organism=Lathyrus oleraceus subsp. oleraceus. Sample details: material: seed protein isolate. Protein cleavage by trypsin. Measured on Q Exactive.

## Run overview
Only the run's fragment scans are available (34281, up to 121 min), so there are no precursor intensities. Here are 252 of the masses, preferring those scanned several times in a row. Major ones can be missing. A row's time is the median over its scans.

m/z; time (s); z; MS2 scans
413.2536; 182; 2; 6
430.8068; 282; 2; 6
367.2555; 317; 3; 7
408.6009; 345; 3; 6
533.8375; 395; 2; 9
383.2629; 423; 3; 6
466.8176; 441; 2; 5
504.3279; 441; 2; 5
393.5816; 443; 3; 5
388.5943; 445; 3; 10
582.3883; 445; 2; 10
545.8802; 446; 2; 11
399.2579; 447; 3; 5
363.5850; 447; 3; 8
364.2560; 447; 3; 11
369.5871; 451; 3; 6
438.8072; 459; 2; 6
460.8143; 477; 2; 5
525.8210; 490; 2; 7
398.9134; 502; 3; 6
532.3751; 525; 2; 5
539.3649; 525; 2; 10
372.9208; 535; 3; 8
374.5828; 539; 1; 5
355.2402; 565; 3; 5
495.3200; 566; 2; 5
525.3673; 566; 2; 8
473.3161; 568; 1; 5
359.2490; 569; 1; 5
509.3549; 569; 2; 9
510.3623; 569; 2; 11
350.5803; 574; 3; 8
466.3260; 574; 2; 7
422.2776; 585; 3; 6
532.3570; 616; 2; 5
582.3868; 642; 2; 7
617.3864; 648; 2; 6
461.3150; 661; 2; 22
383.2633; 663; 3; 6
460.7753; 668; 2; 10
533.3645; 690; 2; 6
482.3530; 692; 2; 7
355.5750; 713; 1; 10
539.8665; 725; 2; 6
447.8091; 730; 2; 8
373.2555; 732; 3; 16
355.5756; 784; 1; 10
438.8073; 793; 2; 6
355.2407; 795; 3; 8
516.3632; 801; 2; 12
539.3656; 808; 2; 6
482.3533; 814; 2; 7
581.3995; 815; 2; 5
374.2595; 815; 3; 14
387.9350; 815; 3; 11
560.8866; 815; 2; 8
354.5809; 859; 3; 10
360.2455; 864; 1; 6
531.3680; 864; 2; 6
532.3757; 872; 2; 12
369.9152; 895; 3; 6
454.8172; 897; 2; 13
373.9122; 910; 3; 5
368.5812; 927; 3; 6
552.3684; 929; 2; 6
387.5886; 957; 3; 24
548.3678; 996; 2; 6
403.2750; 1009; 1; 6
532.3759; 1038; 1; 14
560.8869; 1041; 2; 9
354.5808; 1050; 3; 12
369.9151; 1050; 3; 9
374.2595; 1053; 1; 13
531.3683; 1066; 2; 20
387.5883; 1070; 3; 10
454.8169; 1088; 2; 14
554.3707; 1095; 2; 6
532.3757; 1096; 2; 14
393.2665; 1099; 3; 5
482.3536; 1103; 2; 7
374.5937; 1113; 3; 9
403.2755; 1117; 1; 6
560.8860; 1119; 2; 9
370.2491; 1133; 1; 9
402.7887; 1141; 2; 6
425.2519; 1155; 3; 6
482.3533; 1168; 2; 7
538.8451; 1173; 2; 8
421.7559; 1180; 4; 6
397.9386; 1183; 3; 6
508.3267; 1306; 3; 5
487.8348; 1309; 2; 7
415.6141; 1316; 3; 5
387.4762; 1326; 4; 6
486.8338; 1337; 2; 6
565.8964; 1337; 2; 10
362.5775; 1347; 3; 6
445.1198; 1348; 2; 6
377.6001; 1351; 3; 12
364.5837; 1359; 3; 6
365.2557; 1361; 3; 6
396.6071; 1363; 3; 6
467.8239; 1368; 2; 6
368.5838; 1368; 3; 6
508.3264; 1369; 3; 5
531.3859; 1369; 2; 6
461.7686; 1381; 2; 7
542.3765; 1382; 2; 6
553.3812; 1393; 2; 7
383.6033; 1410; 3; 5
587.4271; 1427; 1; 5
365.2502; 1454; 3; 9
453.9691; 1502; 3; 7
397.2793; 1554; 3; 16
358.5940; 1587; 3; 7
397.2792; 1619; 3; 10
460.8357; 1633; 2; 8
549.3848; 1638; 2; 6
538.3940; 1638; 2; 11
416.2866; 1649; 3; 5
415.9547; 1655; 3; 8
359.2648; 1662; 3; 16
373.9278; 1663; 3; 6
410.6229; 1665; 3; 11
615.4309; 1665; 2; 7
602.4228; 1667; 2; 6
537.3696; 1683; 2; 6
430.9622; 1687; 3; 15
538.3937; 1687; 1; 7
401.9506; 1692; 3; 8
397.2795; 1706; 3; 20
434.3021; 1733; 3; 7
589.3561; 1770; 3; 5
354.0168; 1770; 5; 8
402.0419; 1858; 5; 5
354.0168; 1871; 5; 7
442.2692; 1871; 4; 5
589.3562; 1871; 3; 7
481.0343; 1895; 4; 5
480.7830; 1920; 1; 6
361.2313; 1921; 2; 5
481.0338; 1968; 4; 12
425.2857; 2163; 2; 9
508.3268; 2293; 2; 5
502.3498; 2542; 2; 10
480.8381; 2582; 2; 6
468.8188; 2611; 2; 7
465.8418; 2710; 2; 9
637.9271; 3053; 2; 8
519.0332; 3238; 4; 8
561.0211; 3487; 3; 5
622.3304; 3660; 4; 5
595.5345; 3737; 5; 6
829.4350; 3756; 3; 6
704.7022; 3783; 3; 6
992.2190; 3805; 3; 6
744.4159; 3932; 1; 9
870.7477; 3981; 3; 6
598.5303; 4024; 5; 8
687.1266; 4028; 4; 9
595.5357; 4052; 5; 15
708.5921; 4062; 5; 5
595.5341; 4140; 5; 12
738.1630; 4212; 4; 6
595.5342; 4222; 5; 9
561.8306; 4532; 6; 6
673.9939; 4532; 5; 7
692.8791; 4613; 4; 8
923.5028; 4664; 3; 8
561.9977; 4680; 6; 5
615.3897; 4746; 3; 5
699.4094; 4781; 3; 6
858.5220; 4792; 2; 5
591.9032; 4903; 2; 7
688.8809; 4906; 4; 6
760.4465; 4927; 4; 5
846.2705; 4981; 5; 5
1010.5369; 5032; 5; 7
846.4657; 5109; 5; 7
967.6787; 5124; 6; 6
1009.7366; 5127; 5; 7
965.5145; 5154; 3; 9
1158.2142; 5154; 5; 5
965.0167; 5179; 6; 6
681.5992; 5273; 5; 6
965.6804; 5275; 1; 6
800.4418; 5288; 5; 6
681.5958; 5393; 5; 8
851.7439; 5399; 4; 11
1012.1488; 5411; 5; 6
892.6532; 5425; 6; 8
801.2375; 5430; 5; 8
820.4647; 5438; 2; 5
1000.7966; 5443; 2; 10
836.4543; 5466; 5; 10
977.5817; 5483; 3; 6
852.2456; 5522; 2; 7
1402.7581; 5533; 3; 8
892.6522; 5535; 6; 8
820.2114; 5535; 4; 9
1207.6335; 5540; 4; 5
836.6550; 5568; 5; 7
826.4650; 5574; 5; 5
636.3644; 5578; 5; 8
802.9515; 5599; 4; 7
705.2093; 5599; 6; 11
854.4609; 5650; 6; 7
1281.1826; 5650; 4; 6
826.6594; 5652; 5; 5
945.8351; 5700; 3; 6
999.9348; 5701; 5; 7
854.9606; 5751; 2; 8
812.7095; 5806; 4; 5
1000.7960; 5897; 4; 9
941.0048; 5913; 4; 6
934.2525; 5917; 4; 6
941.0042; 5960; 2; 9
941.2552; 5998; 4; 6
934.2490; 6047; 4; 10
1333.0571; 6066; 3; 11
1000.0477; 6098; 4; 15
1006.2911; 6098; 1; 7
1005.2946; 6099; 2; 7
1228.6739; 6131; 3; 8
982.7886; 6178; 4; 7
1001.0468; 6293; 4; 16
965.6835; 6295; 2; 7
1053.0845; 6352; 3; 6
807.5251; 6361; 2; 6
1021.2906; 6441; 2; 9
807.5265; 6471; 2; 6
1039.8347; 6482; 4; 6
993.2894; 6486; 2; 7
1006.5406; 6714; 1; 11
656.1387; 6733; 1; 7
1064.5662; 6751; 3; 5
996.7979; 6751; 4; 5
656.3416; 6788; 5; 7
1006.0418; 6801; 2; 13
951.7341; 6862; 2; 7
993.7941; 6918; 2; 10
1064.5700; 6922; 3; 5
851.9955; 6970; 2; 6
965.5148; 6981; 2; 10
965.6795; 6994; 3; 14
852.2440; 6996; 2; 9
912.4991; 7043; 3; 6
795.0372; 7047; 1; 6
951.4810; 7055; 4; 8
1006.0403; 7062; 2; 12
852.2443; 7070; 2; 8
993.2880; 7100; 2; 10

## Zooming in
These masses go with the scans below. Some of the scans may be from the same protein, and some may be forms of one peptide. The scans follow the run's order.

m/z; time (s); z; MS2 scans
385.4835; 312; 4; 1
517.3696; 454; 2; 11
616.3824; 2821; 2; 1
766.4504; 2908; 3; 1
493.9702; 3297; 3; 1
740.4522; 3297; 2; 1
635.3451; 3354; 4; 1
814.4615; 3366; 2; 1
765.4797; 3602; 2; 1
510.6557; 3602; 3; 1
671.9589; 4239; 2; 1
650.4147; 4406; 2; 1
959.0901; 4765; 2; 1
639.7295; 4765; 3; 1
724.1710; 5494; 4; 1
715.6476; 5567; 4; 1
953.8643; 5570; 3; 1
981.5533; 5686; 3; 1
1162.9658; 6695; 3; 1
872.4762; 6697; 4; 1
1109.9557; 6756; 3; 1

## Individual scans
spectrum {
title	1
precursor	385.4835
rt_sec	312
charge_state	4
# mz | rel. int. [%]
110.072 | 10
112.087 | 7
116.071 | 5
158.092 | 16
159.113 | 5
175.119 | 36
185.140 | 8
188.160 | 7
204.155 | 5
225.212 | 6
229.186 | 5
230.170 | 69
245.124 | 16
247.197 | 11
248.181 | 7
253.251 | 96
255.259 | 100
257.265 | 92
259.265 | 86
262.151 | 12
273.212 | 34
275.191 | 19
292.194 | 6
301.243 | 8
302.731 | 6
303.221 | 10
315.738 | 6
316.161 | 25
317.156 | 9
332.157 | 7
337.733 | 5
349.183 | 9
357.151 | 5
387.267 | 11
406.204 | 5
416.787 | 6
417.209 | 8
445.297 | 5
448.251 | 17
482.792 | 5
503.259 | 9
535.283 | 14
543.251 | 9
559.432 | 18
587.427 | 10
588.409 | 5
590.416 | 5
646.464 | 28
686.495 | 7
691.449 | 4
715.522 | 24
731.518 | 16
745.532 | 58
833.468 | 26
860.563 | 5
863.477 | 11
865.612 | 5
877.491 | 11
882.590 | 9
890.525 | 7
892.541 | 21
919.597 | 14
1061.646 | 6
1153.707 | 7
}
ID: unidentified

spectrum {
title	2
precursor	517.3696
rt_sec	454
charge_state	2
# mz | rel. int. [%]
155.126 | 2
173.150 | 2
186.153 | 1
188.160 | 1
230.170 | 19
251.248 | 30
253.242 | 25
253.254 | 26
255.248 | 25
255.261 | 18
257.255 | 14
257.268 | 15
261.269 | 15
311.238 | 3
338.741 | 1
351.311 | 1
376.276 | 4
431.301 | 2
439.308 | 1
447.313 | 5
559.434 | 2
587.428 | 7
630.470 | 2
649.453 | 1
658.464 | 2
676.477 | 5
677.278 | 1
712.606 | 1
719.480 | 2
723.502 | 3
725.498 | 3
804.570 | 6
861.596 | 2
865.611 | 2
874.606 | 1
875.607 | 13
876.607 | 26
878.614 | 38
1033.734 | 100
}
ID: unknown

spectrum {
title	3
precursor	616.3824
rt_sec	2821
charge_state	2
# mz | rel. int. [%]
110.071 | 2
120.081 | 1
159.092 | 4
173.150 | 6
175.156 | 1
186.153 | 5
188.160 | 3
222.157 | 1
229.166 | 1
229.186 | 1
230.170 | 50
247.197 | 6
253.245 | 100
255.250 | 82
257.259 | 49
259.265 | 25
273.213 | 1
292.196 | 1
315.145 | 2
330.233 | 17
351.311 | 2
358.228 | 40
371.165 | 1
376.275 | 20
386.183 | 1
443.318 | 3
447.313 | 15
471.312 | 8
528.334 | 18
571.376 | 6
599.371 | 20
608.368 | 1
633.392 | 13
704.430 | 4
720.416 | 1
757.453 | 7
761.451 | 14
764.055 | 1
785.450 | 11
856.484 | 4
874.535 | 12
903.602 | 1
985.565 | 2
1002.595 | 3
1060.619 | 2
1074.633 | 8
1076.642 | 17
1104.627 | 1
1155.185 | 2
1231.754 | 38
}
ID: (tmt)-QLGAWAK(tmt)
Match probability: 99%
Source protein: T-complex protein 1 subunit delta (KIW84_070236, A0A9D4VFP7)
Labelled peaks: 159.09: imm W, 230.17: intact tag, 315.15: GAW internal, 330.23: a1+, 358.23: b1+, 376.28: y1+, 386.18: GAWA internal, 443.32: a2+, 447.31: y2+, 471.31: b2+, 528.33: b3+, 571.38: a4+, 599.37: b4+, 633.39: y3+, 704.43: y4+, 757.45: a5+, 761.45: y5+, 785.45: b5+, 856.48: b6+, 874.54: y6+, 1231.75: precursor+

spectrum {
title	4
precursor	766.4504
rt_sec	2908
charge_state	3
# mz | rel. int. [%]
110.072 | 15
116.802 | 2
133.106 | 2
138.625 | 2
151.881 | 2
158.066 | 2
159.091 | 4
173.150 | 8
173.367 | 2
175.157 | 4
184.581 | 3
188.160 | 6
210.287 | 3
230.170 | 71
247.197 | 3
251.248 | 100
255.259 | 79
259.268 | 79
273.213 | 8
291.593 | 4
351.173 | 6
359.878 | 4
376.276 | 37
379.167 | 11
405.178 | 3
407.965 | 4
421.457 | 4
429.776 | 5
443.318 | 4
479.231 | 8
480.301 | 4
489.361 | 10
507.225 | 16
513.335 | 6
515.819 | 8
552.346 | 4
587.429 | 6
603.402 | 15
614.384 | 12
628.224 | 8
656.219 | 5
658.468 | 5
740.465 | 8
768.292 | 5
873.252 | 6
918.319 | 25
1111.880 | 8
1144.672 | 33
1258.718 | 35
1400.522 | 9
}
ID: (tmt)-K(tmt)AEATANNIWHNLK(tmt)
Match probability: 99%
Source protein: GRAM domain-containing protein (KIW84_033158, A0A9D5B3C0)
Labelled peaks: 110.07: imm H, 159.09: imm W, 230.17: intact tag, 376.28: y1+, 429.78: b4++, 480.30: b5++, 489.36: y2+, 515.82: b6++, 587.43: b1+, 603.40: y3+, 658.47: b2+, 740.47: y4+, 1144.67: b7+, 1258.72: b8+

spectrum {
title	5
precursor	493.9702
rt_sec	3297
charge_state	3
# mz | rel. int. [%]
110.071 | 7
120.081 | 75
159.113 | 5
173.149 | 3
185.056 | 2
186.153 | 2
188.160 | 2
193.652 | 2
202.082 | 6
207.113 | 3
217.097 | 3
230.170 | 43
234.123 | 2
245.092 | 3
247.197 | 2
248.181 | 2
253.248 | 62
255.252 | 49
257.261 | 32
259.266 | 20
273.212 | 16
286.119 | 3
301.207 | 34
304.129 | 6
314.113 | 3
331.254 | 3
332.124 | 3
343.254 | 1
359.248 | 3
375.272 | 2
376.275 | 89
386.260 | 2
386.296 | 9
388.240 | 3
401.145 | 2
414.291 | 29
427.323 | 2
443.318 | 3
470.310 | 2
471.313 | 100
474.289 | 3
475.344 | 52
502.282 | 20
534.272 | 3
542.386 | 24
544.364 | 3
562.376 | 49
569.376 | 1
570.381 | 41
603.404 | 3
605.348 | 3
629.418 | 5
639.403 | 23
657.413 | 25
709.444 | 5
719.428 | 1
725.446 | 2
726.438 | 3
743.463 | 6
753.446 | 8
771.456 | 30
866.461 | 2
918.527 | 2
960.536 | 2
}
ID: (tmt)-AIGVSNFSVK(tmt)
Match probability: 99%
Source protein: a variant or close relative of NADPH-dependent aldo-keto reductase (KIW84_043343, A0A9D4XF56)
Labelled peaks: 120.08: imm F, 202.08: SN internal, 230.17: intact tag, 273.21: a1+, 301.21: b1+, 359.25: y1-NH3+, 376.28: y1+, 386.30: a2+, 414.29: b2+, 443.32: a3+, 471.31: b3+, 475.34: y2+, 542.39: a4+, 544.36: y3-H2O+, 562.38: y3+, 570.38: b4+, 629.42: a5+, 639.40: b5-H2O+, 657.41: b5+, 709.44: y4+, 743.46: a6+, 753.45: b6-H2O+, 771.46: b6+, 918.53: b7+

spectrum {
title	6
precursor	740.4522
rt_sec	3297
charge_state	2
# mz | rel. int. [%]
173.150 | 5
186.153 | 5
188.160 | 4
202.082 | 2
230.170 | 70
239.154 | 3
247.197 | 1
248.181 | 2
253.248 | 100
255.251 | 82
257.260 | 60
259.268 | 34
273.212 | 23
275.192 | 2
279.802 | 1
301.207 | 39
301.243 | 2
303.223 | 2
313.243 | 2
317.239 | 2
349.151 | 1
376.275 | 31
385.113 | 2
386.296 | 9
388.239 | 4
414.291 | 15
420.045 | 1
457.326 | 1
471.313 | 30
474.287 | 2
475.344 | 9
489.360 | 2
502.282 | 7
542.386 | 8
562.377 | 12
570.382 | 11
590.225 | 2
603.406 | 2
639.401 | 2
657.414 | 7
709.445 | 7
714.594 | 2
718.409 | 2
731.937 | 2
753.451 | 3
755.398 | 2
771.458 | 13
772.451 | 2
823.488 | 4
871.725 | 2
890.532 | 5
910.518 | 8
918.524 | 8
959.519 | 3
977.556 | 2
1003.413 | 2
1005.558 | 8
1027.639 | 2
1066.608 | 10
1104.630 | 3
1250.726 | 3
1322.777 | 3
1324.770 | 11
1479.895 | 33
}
The same neutral mass as scan 5, in a different charge state and at about the same time. The peaks in common include scan 5's b4+, b5+, b6+, b7+, y1+, y2+, y3+ and y4+.
ID: (tmt)-AIGVSNFSVK(tmt)
Match probability: 99%
Source protein: a variant or close relative of NADPH-dependent aldo-keto reductase (KIW84_043343, A0A9D4XF56)
Labelled peaks: 230.17: intact tag, 273.21: a1+, 301.21: b1+, 349.15: SNF internal, 376.28: y1+, 386.30: a2+, 414.29: b2+, 471.31: b3+, 475.34: y2+, 542.39: a4+, 562.38: y3+, 570.38: b4+, 639.40: b5-H2O+, 657.41: b5+, 709.45: y4+, 731.94: precursor-NH3++, 753.45: b6-H2O+, 771.46: b6+, 823.49: y5+, 890.53: a7+, 910.52: y6+, 918.52: b7+, 977.56: a8+, 1005.56: b8+, 1066.61: y8+, 1104.63: b9+, 1479.90: precursor+

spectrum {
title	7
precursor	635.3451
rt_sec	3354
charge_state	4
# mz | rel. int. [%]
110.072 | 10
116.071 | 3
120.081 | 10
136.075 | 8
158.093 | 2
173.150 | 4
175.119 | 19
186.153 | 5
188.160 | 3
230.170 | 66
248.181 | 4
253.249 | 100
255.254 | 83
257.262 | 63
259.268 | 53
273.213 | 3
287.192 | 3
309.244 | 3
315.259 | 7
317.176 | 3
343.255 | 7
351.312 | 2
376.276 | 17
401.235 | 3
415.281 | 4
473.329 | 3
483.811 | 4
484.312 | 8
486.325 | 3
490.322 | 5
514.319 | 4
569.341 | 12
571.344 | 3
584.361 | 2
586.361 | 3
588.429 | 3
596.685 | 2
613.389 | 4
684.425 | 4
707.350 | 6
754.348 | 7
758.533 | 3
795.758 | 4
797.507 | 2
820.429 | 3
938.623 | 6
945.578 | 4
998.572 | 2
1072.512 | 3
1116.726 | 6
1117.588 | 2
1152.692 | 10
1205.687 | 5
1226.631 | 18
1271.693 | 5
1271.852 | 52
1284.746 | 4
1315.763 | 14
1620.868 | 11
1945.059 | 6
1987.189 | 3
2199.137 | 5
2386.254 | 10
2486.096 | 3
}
ID: (tmt)-LK(tmt)EHFGNYGDVLNTSVMR
Match probability: 90%
Source protein: RRM domain-containing protein (KIW84_063745, A0A9D4WCF7)
Labelled peaks: 110.07: imm H, 120.08: imm F, 136.08: imm Y, 158.09: y1-NH3+, 175.12: y1+, 230.17: intact tag, 315.26: a1+, 343.26: b1+, 415.28: b3++, 483.81: b4++, 707.35: y6+, 820.43: y7+, 1152.69: b6-H2O+, 1284.75: b7+

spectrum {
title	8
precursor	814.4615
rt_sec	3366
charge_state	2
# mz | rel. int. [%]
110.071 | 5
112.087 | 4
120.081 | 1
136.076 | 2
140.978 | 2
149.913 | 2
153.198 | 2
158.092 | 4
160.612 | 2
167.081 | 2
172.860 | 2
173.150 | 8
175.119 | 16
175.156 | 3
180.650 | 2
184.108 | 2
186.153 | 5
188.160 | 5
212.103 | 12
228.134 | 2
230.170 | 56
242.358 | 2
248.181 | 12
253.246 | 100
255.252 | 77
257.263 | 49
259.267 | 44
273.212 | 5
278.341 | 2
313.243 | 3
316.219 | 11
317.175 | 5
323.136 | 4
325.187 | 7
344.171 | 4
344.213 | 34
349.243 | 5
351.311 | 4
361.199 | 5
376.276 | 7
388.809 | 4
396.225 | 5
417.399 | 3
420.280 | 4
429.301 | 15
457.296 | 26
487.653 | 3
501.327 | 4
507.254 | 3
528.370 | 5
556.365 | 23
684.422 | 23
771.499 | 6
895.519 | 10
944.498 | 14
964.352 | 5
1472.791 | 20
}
ID: (tmt)-NLVQPNLASTWR
Match probability: 45%
Runners-up: (tmt)-NLVQPNIASTWR (45%)
These differ only by I and L, which have the same mass.
Source protein: NADPH-dependent aldo-keto reductase (KIW84_043343, A0A9D4XF56)
Labelled peaks, taking the likeliest candidate: 112.09: imm R-NH3, 158.09: y1-NH3+, 175.12: y1+, 230.17: intact tag, 316.22: a1+, 325.19: VQP internal, 344.17: y2-NH3+, 344.21: b1+, 361.20: y2+, 396.23: PNLA internal, 429.30: a2+, 457.30: b2+, 528.37: a3+, 556.37: b3+, 684.42: b4+, 895.52: b6+, 944.50: y8+

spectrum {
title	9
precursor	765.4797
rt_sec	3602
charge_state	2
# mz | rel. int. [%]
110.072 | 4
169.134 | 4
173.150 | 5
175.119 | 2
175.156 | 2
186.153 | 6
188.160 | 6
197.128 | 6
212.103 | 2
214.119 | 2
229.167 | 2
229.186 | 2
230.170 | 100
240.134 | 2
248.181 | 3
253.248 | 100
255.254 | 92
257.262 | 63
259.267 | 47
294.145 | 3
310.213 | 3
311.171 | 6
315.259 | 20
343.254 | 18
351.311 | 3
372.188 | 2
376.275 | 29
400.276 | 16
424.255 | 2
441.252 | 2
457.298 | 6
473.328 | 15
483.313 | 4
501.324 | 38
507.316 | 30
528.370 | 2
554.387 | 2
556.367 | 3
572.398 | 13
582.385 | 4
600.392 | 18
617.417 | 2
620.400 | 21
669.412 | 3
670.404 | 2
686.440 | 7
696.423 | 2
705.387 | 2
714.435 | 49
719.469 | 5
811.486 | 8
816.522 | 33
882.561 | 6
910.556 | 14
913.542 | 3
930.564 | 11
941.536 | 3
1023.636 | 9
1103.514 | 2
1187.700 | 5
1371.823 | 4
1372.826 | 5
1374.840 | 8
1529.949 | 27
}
ID: (tmt)-IGTVNPVIMK(tmt)
Match probability: 99%
Source protein: GRAM domain-containing protein (KIW84_033158, A0A9D5B3C0)
Labelled peaks: 230.17: intact tag, 310.21: PVI internal, 311.17: VNP internal, 315.26: a1+, 343.25: b1+, 372.19: GTVN internal, 376.28: y1+, 400.28: b2+, 424.26: NPVI internal, 441.25: PVIM internal, 473.33: a3+, 483.31: b3-H2O+, 501.32: b3+, 507.32: y2+, 572.40: a4+, 582.39: b4-H2O+, 600.39: b4+, 620.40: y3+, 686.44: a5+, 696.42: b5-H2O+, 714.44: b5+, 719.47: y4+, 811.49: b6+, 816.52: y5+, 882.56: a7+, 910.56: b7+, 913.54: y6-NH3+, 930.56: y6+, 1023.64: b8+, 1187.70: y9+, 1529.95: precursor+

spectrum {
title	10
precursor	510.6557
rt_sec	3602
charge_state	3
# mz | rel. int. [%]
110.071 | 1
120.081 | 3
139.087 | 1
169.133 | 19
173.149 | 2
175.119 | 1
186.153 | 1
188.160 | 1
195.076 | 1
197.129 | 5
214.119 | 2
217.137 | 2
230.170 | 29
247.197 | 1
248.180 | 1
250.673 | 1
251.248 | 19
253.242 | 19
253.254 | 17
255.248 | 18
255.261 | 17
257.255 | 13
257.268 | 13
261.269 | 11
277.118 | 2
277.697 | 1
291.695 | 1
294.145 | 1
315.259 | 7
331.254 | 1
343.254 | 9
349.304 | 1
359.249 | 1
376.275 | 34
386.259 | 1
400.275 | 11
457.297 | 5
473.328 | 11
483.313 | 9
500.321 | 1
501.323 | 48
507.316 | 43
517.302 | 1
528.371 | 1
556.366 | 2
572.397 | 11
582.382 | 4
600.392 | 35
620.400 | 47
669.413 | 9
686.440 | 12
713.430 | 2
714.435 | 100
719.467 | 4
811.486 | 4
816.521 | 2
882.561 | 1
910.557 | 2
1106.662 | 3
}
The same neutral mass as scan 9, at another charge and at about the same time. Recurring here: that scan's b5+, b6+, b7+, y1+, y2+, y3+, y4+ and y5+.
ID: (tmt)-IGTVNPVIMK(tmt)
Match probability: 99%
Source protein: GRAM domain-containing protein (KIW84_033158, A0A9D5B3C0)
Labelled peaks: 169.13: PV-CO internal, 197.13: PV internal, 214.12: VN internal, 230.17: intact tag, 315.26: a1+, 343.25: b1+, 359.25: y1-NH3+, 376.28: y1+, 400.28: b2+, 473.33: a3+, 483.31: b3-H2O+, 501.32: b3+, 507.32: y2+, 572.40: a4+, 582.38: b4-H2O+, 600.39: b4+, 620.40: y3+, 686.44: a5+, 714.44: b5+, 719.47: y4+, 811.49: b6+, 816.52: y5+, 882.56: a7+, 910.56: b7+

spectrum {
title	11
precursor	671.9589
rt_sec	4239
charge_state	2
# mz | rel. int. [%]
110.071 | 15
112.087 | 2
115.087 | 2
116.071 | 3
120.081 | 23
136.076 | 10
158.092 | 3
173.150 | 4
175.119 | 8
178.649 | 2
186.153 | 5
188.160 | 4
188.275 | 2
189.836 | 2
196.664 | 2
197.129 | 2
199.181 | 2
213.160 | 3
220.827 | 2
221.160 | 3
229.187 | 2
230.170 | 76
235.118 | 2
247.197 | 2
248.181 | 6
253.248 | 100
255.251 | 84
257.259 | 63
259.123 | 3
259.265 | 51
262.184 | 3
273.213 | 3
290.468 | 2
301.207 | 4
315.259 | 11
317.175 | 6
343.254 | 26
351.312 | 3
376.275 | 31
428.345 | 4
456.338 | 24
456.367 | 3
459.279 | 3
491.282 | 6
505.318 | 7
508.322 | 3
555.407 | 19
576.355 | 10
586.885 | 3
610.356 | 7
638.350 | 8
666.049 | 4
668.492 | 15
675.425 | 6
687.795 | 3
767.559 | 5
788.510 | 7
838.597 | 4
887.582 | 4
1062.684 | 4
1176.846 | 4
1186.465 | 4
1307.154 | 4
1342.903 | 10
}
ID: (tmt)-LLVLVAEK(tmt)
Match probability: 99%
Source protein: Alpha/beta hydrolase fold-3 domain-containing protein (KIW84_073172, A0A9D4VPB3)
Labelled peaks: 230.17: intact tag, 315.26: a1+, 343.25: b1+, 376.28: y1+, 428.35: a2+, 456.34: b2+, 505.32: y2+, 555.41: b3+, 576.36: y3+, 668.49: b4+, 675.43: y4+, 767.56: b5+, 788.51: y5+, 838.60: b6+, 887.58: y6+, 1342.90: precursor+

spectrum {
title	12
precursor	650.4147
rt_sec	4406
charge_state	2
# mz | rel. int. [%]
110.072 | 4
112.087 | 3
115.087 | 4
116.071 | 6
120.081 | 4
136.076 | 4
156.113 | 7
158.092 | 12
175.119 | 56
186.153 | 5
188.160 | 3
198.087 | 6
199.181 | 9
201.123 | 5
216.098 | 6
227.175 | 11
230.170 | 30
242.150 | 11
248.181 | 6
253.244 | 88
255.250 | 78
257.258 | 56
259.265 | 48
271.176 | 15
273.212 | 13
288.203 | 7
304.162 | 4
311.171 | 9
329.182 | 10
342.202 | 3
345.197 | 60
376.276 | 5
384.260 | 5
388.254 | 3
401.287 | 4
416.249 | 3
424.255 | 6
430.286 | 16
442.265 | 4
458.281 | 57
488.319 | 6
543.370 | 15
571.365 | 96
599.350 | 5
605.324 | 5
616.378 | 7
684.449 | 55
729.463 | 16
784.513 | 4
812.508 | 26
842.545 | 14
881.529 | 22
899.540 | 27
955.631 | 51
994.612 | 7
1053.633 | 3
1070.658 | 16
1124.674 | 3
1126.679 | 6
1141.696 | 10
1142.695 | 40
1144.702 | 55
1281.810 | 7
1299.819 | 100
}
ID: (tmt)-DLIIQSLLR
Match probability: 99%
Source protein: V-type proton ATPase subunit E1 (KIW84_025396, A0A9D5B8X4)
Labelled peaks: 112.09: imm R-NH3, 158.09: y1-NH3+, 175.12: y1+, 198.09: QS-H2O internal, 199.18: LI-CO internal, 201.12: SL internal, 216.10: QS internal, 227.18: LI internal, 230.17: intact tag, 242.15: IQ internal, 271.18: y2-NH3+, 288.20: y2+, 311.17: IQS-H2O internal, 329.18: IQS internal, 345.20: b1+, 384.26: y3-NH3+, 401.29: y3+, 430.29: a2+, 442.27: IIQS internal, 458.28: b2+, 488.32: y4+, 543.37: a3+, 571.37: b3+, 599.35: y5-NH3+, 616.38: y5+, 684.45: b4+, 729.46: y6+, 784.51: a5+, 812.51: b5+, 842.55: y7+, 881.53: b6-H2O+, 899.54: b6+, 955.63: y8+, 994.61: b7-H2O+, 1299.82: precursor+

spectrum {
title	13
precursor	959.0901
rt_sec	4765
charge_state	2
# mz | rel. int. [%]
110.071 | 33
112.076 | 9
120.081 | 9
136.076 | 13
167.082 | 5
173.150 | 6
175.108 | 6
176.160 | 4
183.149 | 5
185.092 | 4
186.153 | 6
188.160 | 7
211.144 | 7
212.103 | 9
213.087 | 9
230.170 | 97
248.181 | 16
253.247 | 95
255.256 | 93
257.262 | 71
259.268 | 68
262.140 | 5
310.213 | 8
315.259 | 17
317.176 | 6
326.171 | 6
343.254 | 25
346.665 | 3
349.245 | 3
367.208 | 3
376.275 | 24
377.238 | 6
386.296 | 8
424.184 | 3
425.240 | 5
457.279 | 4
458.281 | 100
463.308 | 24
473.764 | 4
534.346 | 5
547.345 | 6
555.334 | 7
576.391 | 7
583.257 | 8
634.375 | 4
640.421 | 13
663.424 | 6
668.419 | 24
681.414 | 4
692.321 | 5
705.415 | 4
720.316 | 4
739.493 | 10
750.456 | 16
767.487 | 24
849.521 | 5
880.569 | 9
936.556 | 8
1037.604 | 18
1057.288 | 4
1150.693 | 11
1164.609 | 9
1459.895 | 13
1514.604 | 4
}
ID: (tmt)-LDPLVITSVSSLSK(tmt)
Match probability: 99%
Source protein: Anamorsin homolog (KIW84_073998, A0A9D4ZWA8)
Labelled peaks: 230.17: intact tag, 310.21: PLV internal, 315.26: a1+, 326.17: DPL internal, 343.25: b1+, 376.28: y1+, 425.24: DPLV internal, 458.28: b2+, 463.31: y2+, 555.33: b3+, 576.39: y3+, 640.42: a4+, 663.42: y4+, 668.42: b4+, 739.49: a5+, 750.46: y5+, 767.49: b5+, 849.52: y6+, 880.57: b6+, 936.56: y7+, 1037.60: y8+, 1150.69: y9+, 1459.90: y12+

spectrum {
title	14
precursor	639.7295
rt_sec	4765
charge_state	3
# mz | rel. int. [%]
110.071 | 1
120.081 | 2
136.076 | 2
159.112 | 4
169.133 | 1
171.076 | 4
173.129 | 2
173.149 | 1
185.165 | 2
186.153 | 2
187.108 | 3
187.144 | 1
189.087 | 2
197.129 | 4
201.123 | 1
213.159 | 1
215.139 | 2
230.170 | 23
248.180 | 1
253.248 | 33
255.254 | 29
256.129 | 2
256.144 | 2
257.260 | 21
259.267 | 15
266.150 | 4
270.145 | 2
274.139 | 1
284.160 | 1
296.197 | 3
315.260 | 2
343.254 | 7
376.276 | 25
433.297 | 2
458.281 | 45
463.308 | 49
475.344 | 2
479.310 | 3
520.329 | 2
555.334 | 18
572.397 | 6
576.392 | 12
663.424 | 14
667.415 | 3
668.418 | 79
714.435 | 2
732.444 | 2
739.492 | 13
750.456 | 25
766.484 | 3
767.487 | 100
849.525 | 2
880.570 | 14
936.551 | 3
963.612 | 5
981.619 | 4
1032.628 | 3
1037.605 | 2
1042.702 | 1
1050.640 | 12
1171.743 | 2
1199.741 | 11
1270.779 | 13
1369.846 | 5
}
Same neutral mass as scan 13, in a different charge state and at about the same time. Shared peaks include that scan's y1+, y2+, y3+, y4+, y5+, y6+, y7+ and y8+.
ID: (tmt)-LDPLVITSVSSLSK(tmt)
Match probability: 99%
Source protein: Anamorsin homolog (KIW84_073998, A0A9D4ZWA8)
Labelled peaks: 159.11: SV-CO internal, 171.08: TS-H2O internal, 173.13: SL-CO internal, 185.17: LV-CO internal, 187.11: SV internal, 187.14: IT-CO internal, 189.09: TS internal, 197.13: IT-H2O internal, 201.12: SL internal, 213.16: LV internal, 215.14: IT internal, 230.17: intact tag, 256.13: SVS-H2O internal, 274.14: SVS internal, 315.26: a1+, 343.25: b1+, 376.28: y1+, 458.28: b2+, 463.31: y2+, 555.33: b3+, 576.39: y3+, 663.42: y4+, 668.42: b4+, 732.44: y5-H2O+, 739.49: a5+, 750.46: y5+, 767.49: b5+, 849.53: y6+, 880.57: b6+, 936.55: y7+, 963.61: b7-H2O+, 981.62: b7+, 1037.61: y8+, 1050.64: b8-H2O+

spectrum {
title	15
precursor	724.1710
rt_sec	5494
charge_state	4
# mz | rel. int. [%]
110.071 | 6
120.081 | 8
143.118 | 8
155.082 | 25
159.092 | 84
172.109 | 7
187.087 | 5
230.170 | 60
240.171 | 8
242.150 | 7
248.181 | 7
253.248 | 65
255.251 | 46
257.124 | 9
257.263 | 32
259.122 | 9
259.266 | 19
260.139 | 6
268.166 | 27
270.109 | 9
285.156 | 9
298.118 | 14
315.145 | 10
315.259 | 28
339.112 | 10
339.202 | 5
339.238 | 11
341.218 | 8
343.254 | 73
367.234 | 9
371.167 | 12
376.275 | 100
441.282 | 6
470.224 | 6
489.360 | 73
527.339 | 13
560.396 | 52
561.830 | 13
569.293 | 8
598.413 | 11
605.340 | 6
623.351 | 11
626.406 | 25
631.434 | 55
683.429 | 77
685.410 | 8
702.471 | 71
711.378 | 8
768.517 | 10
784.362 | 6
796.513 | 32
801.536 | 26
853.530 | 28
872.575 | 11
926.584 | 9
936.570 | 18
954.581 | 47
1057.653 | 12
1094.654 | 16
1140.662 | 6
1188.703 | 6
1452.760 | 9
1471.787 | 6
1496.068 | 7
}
ID: (tmt)-IPSVGLGTWQSDPGLVGQAVAAAIK(tmt)
Match probability: 99%
Source protein: NADPH-dependent aldo-keto reductase (KIW84_043343, A0A9D4XF56)
Labelled peaks: 155.08: PG internal, 159.09: imm W, 230.17: intact tag, 242.15: AVA internal, 257.12: GQA internal, 268.17: PGL internal, 270.11: DPG internal, 285.16: VGQ internal, 315.15: WQ internal, 315.26: a1+, 343.25: b1+, 367.23: PGLV internal, 376.28: y1+, 489.36: y2+, 527.34: b3+, 560.40: y3+, 598.41: a4+, 626.41: b4+, 631.43: y4+, 683.43: b5+, 702.47: y5+, 768.52: a6+, 796.51: b6+, 801.54: y6+, 853.53: b7+, 872.58: y7+, 926.58: a8+, 936.57: b8-H2O+, 954.58: b8+, 1057.65: y9+, 1140.66: b9+, 1452.76: b12-H2O+

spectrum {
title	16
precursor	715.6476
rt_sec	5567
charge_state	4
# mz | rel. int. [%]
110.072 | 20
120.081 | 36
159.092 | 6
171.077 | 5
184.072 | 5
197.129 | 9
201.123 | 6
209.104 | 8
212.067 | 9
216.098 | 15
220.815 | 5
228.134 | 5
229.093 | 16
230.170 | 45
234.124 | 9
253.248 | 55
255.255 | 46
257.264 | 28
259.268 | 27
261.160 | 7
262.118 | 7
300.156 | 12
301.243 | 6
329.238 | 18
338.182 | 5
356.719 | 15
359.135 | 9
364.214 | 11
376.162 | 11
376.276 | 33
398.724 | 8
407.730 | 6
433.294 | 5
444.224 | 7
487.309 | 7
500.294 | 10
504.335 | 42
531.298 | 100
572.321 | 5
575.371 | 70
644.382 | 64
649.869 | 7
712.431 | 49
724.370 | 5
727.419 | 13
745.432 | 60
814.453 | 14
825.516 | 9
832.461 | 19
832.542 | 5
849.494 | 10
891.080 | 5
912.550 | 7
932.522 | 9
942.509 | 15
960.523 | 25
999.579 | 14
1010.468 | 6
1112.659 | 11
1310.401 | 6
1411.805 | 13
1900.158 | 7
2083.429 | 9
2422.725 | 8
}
ID: (tmt)-VSDLTSQINNFLADISSLHAQK(tmt)
Match probability: 99%
Source protein: NAB domain-containing protein (KIW84_070753, A0A9D4VIP6)
Labelled peaks: 110.07: imm H, 120.08: imm F, 201.12: IS internal, 209.10: HA internal, 216.10: SQ internal, 228.13: IN internal, 229.09: NN internal, 230.17: intact tag, 234.12: NF-CO internal, 261.16: FL internal, 262.12: NF internal, 300.16: LAD internal, 301.24: a1+, 329.24: b1+, 338.18: SLH internal, 356.72: y4++, 376.16: NNF internal, 376.28: y1+, 487.31: y2-NH3+, 500.29: y7++, 504.34: y2+, 531.30: b3+, 575.37: y3+, 644.38: b4+, 649.87: y10++, 712.43: y4+, 727.42: b5-H2O+, 745.43: b5+, 814.45: b6-H2O+, 825.52: y5+, 832.46: b6+, 912.55: y6+, 932.52: a7+, 942.51: b7-H2O+, 960.52: b7+, 999.58: y7+, 1112.66: y8+, 1411.81: y11+

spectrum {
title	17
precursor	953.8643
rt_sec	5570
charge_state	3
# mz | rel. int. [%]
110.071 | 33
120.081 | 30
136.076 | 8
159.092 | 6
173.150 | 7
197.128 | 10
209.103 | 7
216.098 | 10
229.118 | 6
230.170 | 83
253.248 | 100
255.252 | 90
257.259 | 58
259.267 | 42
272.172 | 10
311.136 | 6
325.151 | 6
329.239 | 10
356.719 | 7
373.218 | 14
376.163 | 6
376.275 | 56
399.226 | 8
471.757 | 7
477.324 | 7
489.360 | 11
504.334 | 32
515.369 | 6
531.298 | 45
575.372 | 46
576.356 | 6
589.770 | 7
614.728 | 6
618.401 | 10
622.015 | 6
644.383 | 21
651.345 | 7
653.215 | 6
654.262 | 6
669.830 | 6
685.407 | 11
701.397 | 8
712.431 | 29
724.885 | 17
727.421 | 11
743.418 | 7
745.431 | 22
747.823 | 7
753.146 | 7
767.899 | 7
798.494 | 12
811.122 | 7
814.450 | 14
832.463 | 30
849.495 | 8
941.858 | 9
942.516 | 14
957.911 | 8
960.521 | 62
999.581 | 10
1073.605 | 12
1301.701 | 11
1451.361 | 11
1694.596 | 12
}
The same neutral mass as scan 16, at another charge and at about the same time. The peaks in common include scan 16's b6+, b7+, y1+, y2+, y3+, y4+, y4++ and y7+.
ID: (tmt)-VSDLTSQINNFLADISSLHAQK(tmt)
Match probability: 99%
Source protein: NAB domain-containing protein (KIW84_070753, A0A9D4VIP6)
Labelled peaks: 110.07: imm H, 120.08: imm F, 209.10: HA internal, 216.10: SQ internal, 229.12: DL internal, 230.17: intact tag, 329.24: b1+, 356.72: y4++, 376.16: NNF internal, 376.28: y1+, 504.33: y2+, 531.30: b3+, 575.37: y3+, 644.38: b4+, 712.43: y4+, 727.42: b5-H2O+, 745.43: b5+, 814.45: b6-H2O+, 832.46: b6+, 942.52: b7-H2O+, 960.52: b7+, 999.58: y7+, 1073.61: b8+, 1301.70: b10+

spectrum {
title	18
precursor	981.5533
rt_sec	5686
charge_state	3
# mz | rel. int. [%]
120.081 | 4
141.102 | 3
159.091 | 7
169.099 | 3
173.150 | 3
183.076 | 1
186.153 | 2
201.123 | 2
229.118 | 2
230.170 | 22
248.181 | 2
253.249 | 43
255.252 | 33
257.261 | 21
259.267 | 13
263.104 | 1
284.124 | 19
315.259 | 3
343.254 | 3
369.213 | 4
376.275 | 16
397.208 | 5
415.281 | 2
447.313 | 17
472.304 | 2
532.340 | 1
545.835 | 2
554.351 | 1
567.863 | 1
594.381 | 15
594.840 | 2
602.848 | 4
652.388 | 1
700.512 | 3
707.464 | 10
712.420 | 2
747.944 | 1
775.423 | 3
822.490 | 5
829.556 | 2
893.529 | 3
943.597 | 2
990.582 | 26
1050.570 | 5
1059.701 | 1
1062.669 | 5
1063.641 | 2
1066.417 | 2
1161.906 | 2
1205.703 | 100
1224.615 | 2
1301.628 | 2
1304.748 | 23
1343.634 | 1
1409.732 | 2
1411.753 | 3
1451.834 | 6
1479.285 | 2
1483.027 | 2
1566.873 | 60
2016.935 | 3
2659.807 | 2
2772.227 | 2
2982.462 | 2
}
ID: (tmt)-IK(tmt)ENFDVFDWSIPADLFAK(tmt)
Match probability: 99%
Source protein: NADPH-dependent aldo-keto reductase (KIW84_043343, A0A9D4XF56)
Labelled peaks: 120.08: imm F, 141.10: PA-CO internal, 159.09: imm W, 169.10: PA internal, 201.12: SI internal, 229.12: DL internal, 230.17: intact tag, 263.10: FD internal, 284.12: PAD internal, 315.26: a1+, 343.25: b1+, 369.21: SIPA internal, 376.28: y1+, 397.21: IPAD internal, 415.28: b3++, 447.31: y2+, 472.30: b4++, 545.84: b5++, 594.38: y3+, 594.84: b6-NH3++, 700.51: b2+, 707.46: y4+, 775.42: b9-NH3++, 822.49: y5+, 829.56: b3+, 893.53: y6+, 943.60: b4+, 990.58: y7+, 1205.70: b6+, 1451.83: b8+

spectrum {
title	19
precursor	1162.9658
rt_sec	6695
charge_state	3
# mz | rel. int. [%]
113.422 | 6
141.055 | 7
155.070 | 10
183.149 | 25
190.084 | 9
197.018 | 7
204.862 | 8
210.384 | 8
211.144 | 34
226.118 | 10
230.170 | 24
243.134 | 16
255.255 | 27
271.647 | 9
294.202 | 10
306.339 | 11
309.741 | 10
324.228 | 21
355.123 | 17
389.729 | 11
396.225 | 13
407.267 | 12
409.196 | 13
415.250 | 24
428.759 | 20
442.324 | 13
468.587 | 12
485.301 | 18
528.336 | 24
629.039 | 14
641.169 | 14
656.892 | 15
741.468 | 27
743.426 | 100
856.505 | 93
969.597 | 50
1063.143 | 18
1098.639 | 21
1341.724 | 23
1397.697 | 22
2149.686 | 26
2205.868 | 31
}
ID: [+229.1629]-GQITNILEENVVQPLLVSTSAITLATEC[+45.9877]VR
Match probability: 90%
Source protein: T-complex protein 1 subunit delta (KIW84_070236, A0A9D4VFP7)
Labelled peaks: 183.15: PL-CO internal, 211.14: PL internal, 226.12: QP internal, 230.17: intact tag, 243.13: LE internal, 324.23: PLL internal, 415.25: b2+, 528.34: b3+, 743.43: b5+, 856.51: b6+, 969.60: b7+, 1098.64: b8+, 1341.72: b10+

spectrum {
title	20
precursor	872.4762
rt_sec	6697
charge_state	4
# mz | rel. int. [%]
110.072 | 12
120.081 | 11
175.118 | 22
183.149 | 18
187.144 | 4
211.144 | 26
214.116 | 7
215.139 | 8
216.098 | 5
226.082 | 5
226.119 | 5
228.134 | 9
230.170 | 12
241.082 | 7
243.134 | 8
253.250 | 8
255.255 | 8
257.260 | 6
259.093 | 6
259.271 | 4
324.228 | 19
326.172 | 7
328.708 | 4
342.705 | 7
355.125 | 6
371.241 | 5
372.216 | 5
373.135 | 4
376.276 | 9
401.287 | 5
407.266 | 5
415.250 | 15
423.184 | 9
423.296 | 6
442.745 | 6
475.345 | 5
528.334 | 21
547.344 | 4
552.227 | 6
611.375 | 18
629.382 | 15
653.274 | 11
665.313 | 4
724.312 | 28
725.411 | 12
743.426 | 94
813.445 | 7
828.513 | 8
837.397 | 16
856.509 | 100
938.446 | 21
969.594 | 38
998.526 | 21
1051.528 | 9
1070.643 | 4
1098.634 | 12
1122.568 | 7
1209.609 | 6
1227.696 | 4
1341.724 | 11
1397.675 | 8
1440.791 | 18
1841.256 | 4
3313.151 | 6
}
The same neutral mass as scan 19, in a different charge state and at about the same time. Shared peaks include scan 19's b2+, b3+, b5+, b6+, b7+, b8+ and b10+.
ID: [+229.1629]-GQITNILEENVVQPLLVSTSAITLATEC[+45.9877]VR
Match probability: 90%
Source protein: T-complex protein 1 subunit delta (KIW84_070236, A0A9D4VFP7)
Labelled peaks: 175.12: y1+, 183.15: PL-CO internal, 187.14: IT-CO internal, 211.14: PL internal, 215.14: IT internal, 216.10: TN internal, 226.12: QP internal, 228.13: NI internal, 230.17: intact tag, 241.08: EE-H2O internal, 243.13: LE internal, 259.09: EE internal, 324.23: PLL internal, 355.13: EEN-H2O internal, 373.14: EEN internal, 415.25: b2+, 423.18: y3+, 423.30: PLLV internal, 528.33: b3+, 552.23: y4+, 611.38: b4-H2O+, 629.38: b4+, 653.27: y5+, 724.31: y6+, 725.41: b5-H2O+, 743.43: b5+, 828.51: a6+, 837.40: y7+, 856.51: b6+, 938.45: y8+, 969.59: b7+, 1051.53: y9+, 1070.64: a8+, 1098.63: b8+, 1122.57: y10+, 1341.72: b10+, 1397.68: y13+, 1440.79: b11+

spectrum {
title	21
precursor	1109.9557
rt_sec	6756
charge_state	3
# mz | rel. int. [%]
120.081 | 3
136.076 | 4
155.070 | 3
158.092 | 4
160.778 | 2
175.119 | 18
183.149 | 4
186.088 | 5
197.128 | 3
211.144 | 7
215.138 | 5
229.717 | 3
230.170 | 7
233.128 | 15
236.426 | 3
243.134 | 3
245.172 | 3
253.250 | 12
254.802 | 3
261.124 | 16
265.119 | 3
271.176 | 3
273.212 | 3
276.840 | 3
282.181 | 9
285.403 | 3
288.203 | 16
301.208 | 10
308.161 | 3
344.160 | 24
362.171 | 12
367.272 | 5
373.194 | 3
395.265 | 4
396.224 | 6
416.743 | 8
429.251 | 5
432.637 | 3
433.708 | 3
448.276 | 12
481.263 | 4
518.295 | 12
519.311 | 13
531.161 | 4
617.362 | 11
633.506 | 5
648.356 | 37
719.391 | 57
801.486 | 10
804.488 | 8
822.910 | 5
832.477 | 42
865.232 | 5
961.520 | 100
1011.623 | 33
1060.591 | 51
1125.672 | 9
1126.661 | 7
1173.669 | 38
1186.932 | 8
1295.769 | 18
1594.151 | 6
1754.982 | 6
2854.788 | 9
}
ID: (tmt)-AFAEALEVIPYTLAENAGLNPIAIVTELR
Match probability: 99%
Source protein: T-complex protein 1 subunit delta (KIW84_070236, A0A9D4VFP7)
Labelled peaks: 120.08: imm F, 136.08: imm Y, 158.09: y1-NH3+, 175.12: y1+, 183.15: IP-CO internal, 186.09: NA internal, 197.13: TL-H2O internal, 211.14: IP internal, 215.14: TL internal, 230.17: intact tag, 233.13: PY-CO internal, 243.13: LE internal, 261.12: PY internal, 265.12: YT internal, 271.18: y2-NH3+, 273.21: a1+, 282.18: PIA internal, 288.20: y2+, 301.21: b1+, 344.16: PYT-H2O internal, 362.17: PYT internal, 395.27: PIAI internal, 396.22: NPIA internal, 448.28: b2+, 518.30: y4+, 519.31: b3+, 617.36: y5+, 648.36: b4+, 719.39: b5+, 801.49: y7+, 804.49: a6+, 832.48: b6+, 961.52: b7+, 1011.62: y9+, 1060.59: b8+, 1125.67: y10+, 1173.67: b9+, 1295.77: y12+

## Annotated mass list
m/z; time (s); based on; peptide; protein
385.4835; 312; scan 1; unassigned; -
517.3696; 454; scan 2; unassigned; -
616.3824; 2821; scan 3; (tmt)-QLGAWAK(tmt); T-complex protein 1 subunit delta (A0A9D4VFP7)
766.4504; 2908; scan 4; (tmt)-K(tmt)AEATANNIWHNLK(tmt); GRAM domain-containing protein (A0A9D5B3C0)
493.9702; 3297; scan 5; (tmt)-AIGVSNFSVK(tmt); a variant or close relative of NADPH-dependent aldo-keto reductase (A0A9D4XF56)
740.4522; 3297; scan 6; (tmt)-AIGVSNFSVK(tmt); a variant or close relative of NADPH-dependent aldo-keto reductase (A0A9D4XF56)
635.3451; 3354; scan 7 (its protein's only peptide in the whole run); (tmt)-LK(tmt)EHFGNYGDVLNTSVMR; RRM domain-containing protein (A0A9D4WCF7) (rests on one peptide)
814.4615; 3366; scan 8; (tmt)-NLVQPNLASTWR (I or L uncertain); NADPH-dependent aldo-keto reductase (A0A9D4XF56)
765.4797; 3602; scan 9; (tmt)-IGTVNPVIMK(tmt); GRAM domain-containing protein (A0A9D5B3C0)
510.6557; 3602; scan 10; (tmt)-IGTVNPVIMK(tmt); GRAM domain-containing protein (A0A9D5B3C0)
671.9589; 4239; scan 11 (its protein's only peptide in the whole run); (tmt)-LLVLVAEK(tmt); Alpha/beta hydrolase fold-3 domain-containing protein (A0A9D4VPB3) (rests on one peptide)
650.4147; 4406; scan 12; (tmt)-DLIIQSLLR; V-type proton ATPase subunit E1 (A0A9D5B8X4)
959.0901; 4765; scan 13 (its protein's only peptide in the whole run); (tmt)-LDPLVITSVSSLSK(tmt); Anamorsin homolog (A0A9D4ZWA8) (rests on one peptide)
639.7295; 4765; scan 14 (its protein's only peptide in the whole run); (tmt)-LDPLVITSVSSLSK(tmt); Anamorsin homolog (A0A9D4ZWA8) (rests on one peptide)
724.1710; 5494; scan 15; (tmt)-IPSVGLGTWQSDPGLVGQAVAAAIK(tmt); NADPH-dependent aldo-keto reductase (A0A9D4XF56)
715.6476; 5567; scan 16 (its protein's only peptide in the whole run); (tmt)-VSDLTSQINNFLADISSLHAQK(tmt); NAB domain-containing protein (A0A9D4VIP6) (rests on one peptide)
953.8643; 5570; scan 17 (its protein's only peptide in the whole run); (tmt)-VSDLTSQINNFLADISSLHAQK(tmt); NAB domain-containing protein (A0A9D4VIP6) (rests on one peptide)
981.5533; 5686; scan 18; (tmt)-IK(tmt)ENFDVFDWSIPADLFAK(tmt); NADPH-dependent aldo-keto reductase (A0A9D4XF56)
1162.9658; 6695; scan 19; [+229.1629]-GQITNILEENVVQPLLVSTSAITLATEC[+45.9877]VR; T-complex protein 1 subunit delta (A0A9D4VFP7)
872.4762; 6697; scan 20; [+229.1629]-GQITNILEENVVQPLLVSTSAITLATEC[+45.9877]VR; T-complex protein 1 subunit delta (A0A9D4VFP7)
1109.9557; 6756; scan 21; (tmt)-AFAEALEVIPYTLAENAGLNPIAIVTELR; T-complex protein 1 subunit delta (A0A9D4VFP7)

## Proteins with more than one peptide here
- Scans 3, 19, 20 and 21: 3 peptides of T-complex protein 1 subunit delta (KIW84_070236, A0A9D4VFP7). These scans cover residues 426-432, 444-472 and 489-518 of its 530 residues.
- Scans 4, 9 and 10: 2 peptides of GRAM domain-containing protein (KIW84_033158, A0A9D5B3C0). These scans cover residues 109-122 and 220-229 of its 280 residues.
- Scans 5, 6, 8, 15 and 18: 4 peptides of NADPH-dependent aldo-keto reductase (KIW84_043343, A0A9D4XF56) or of its close relatives.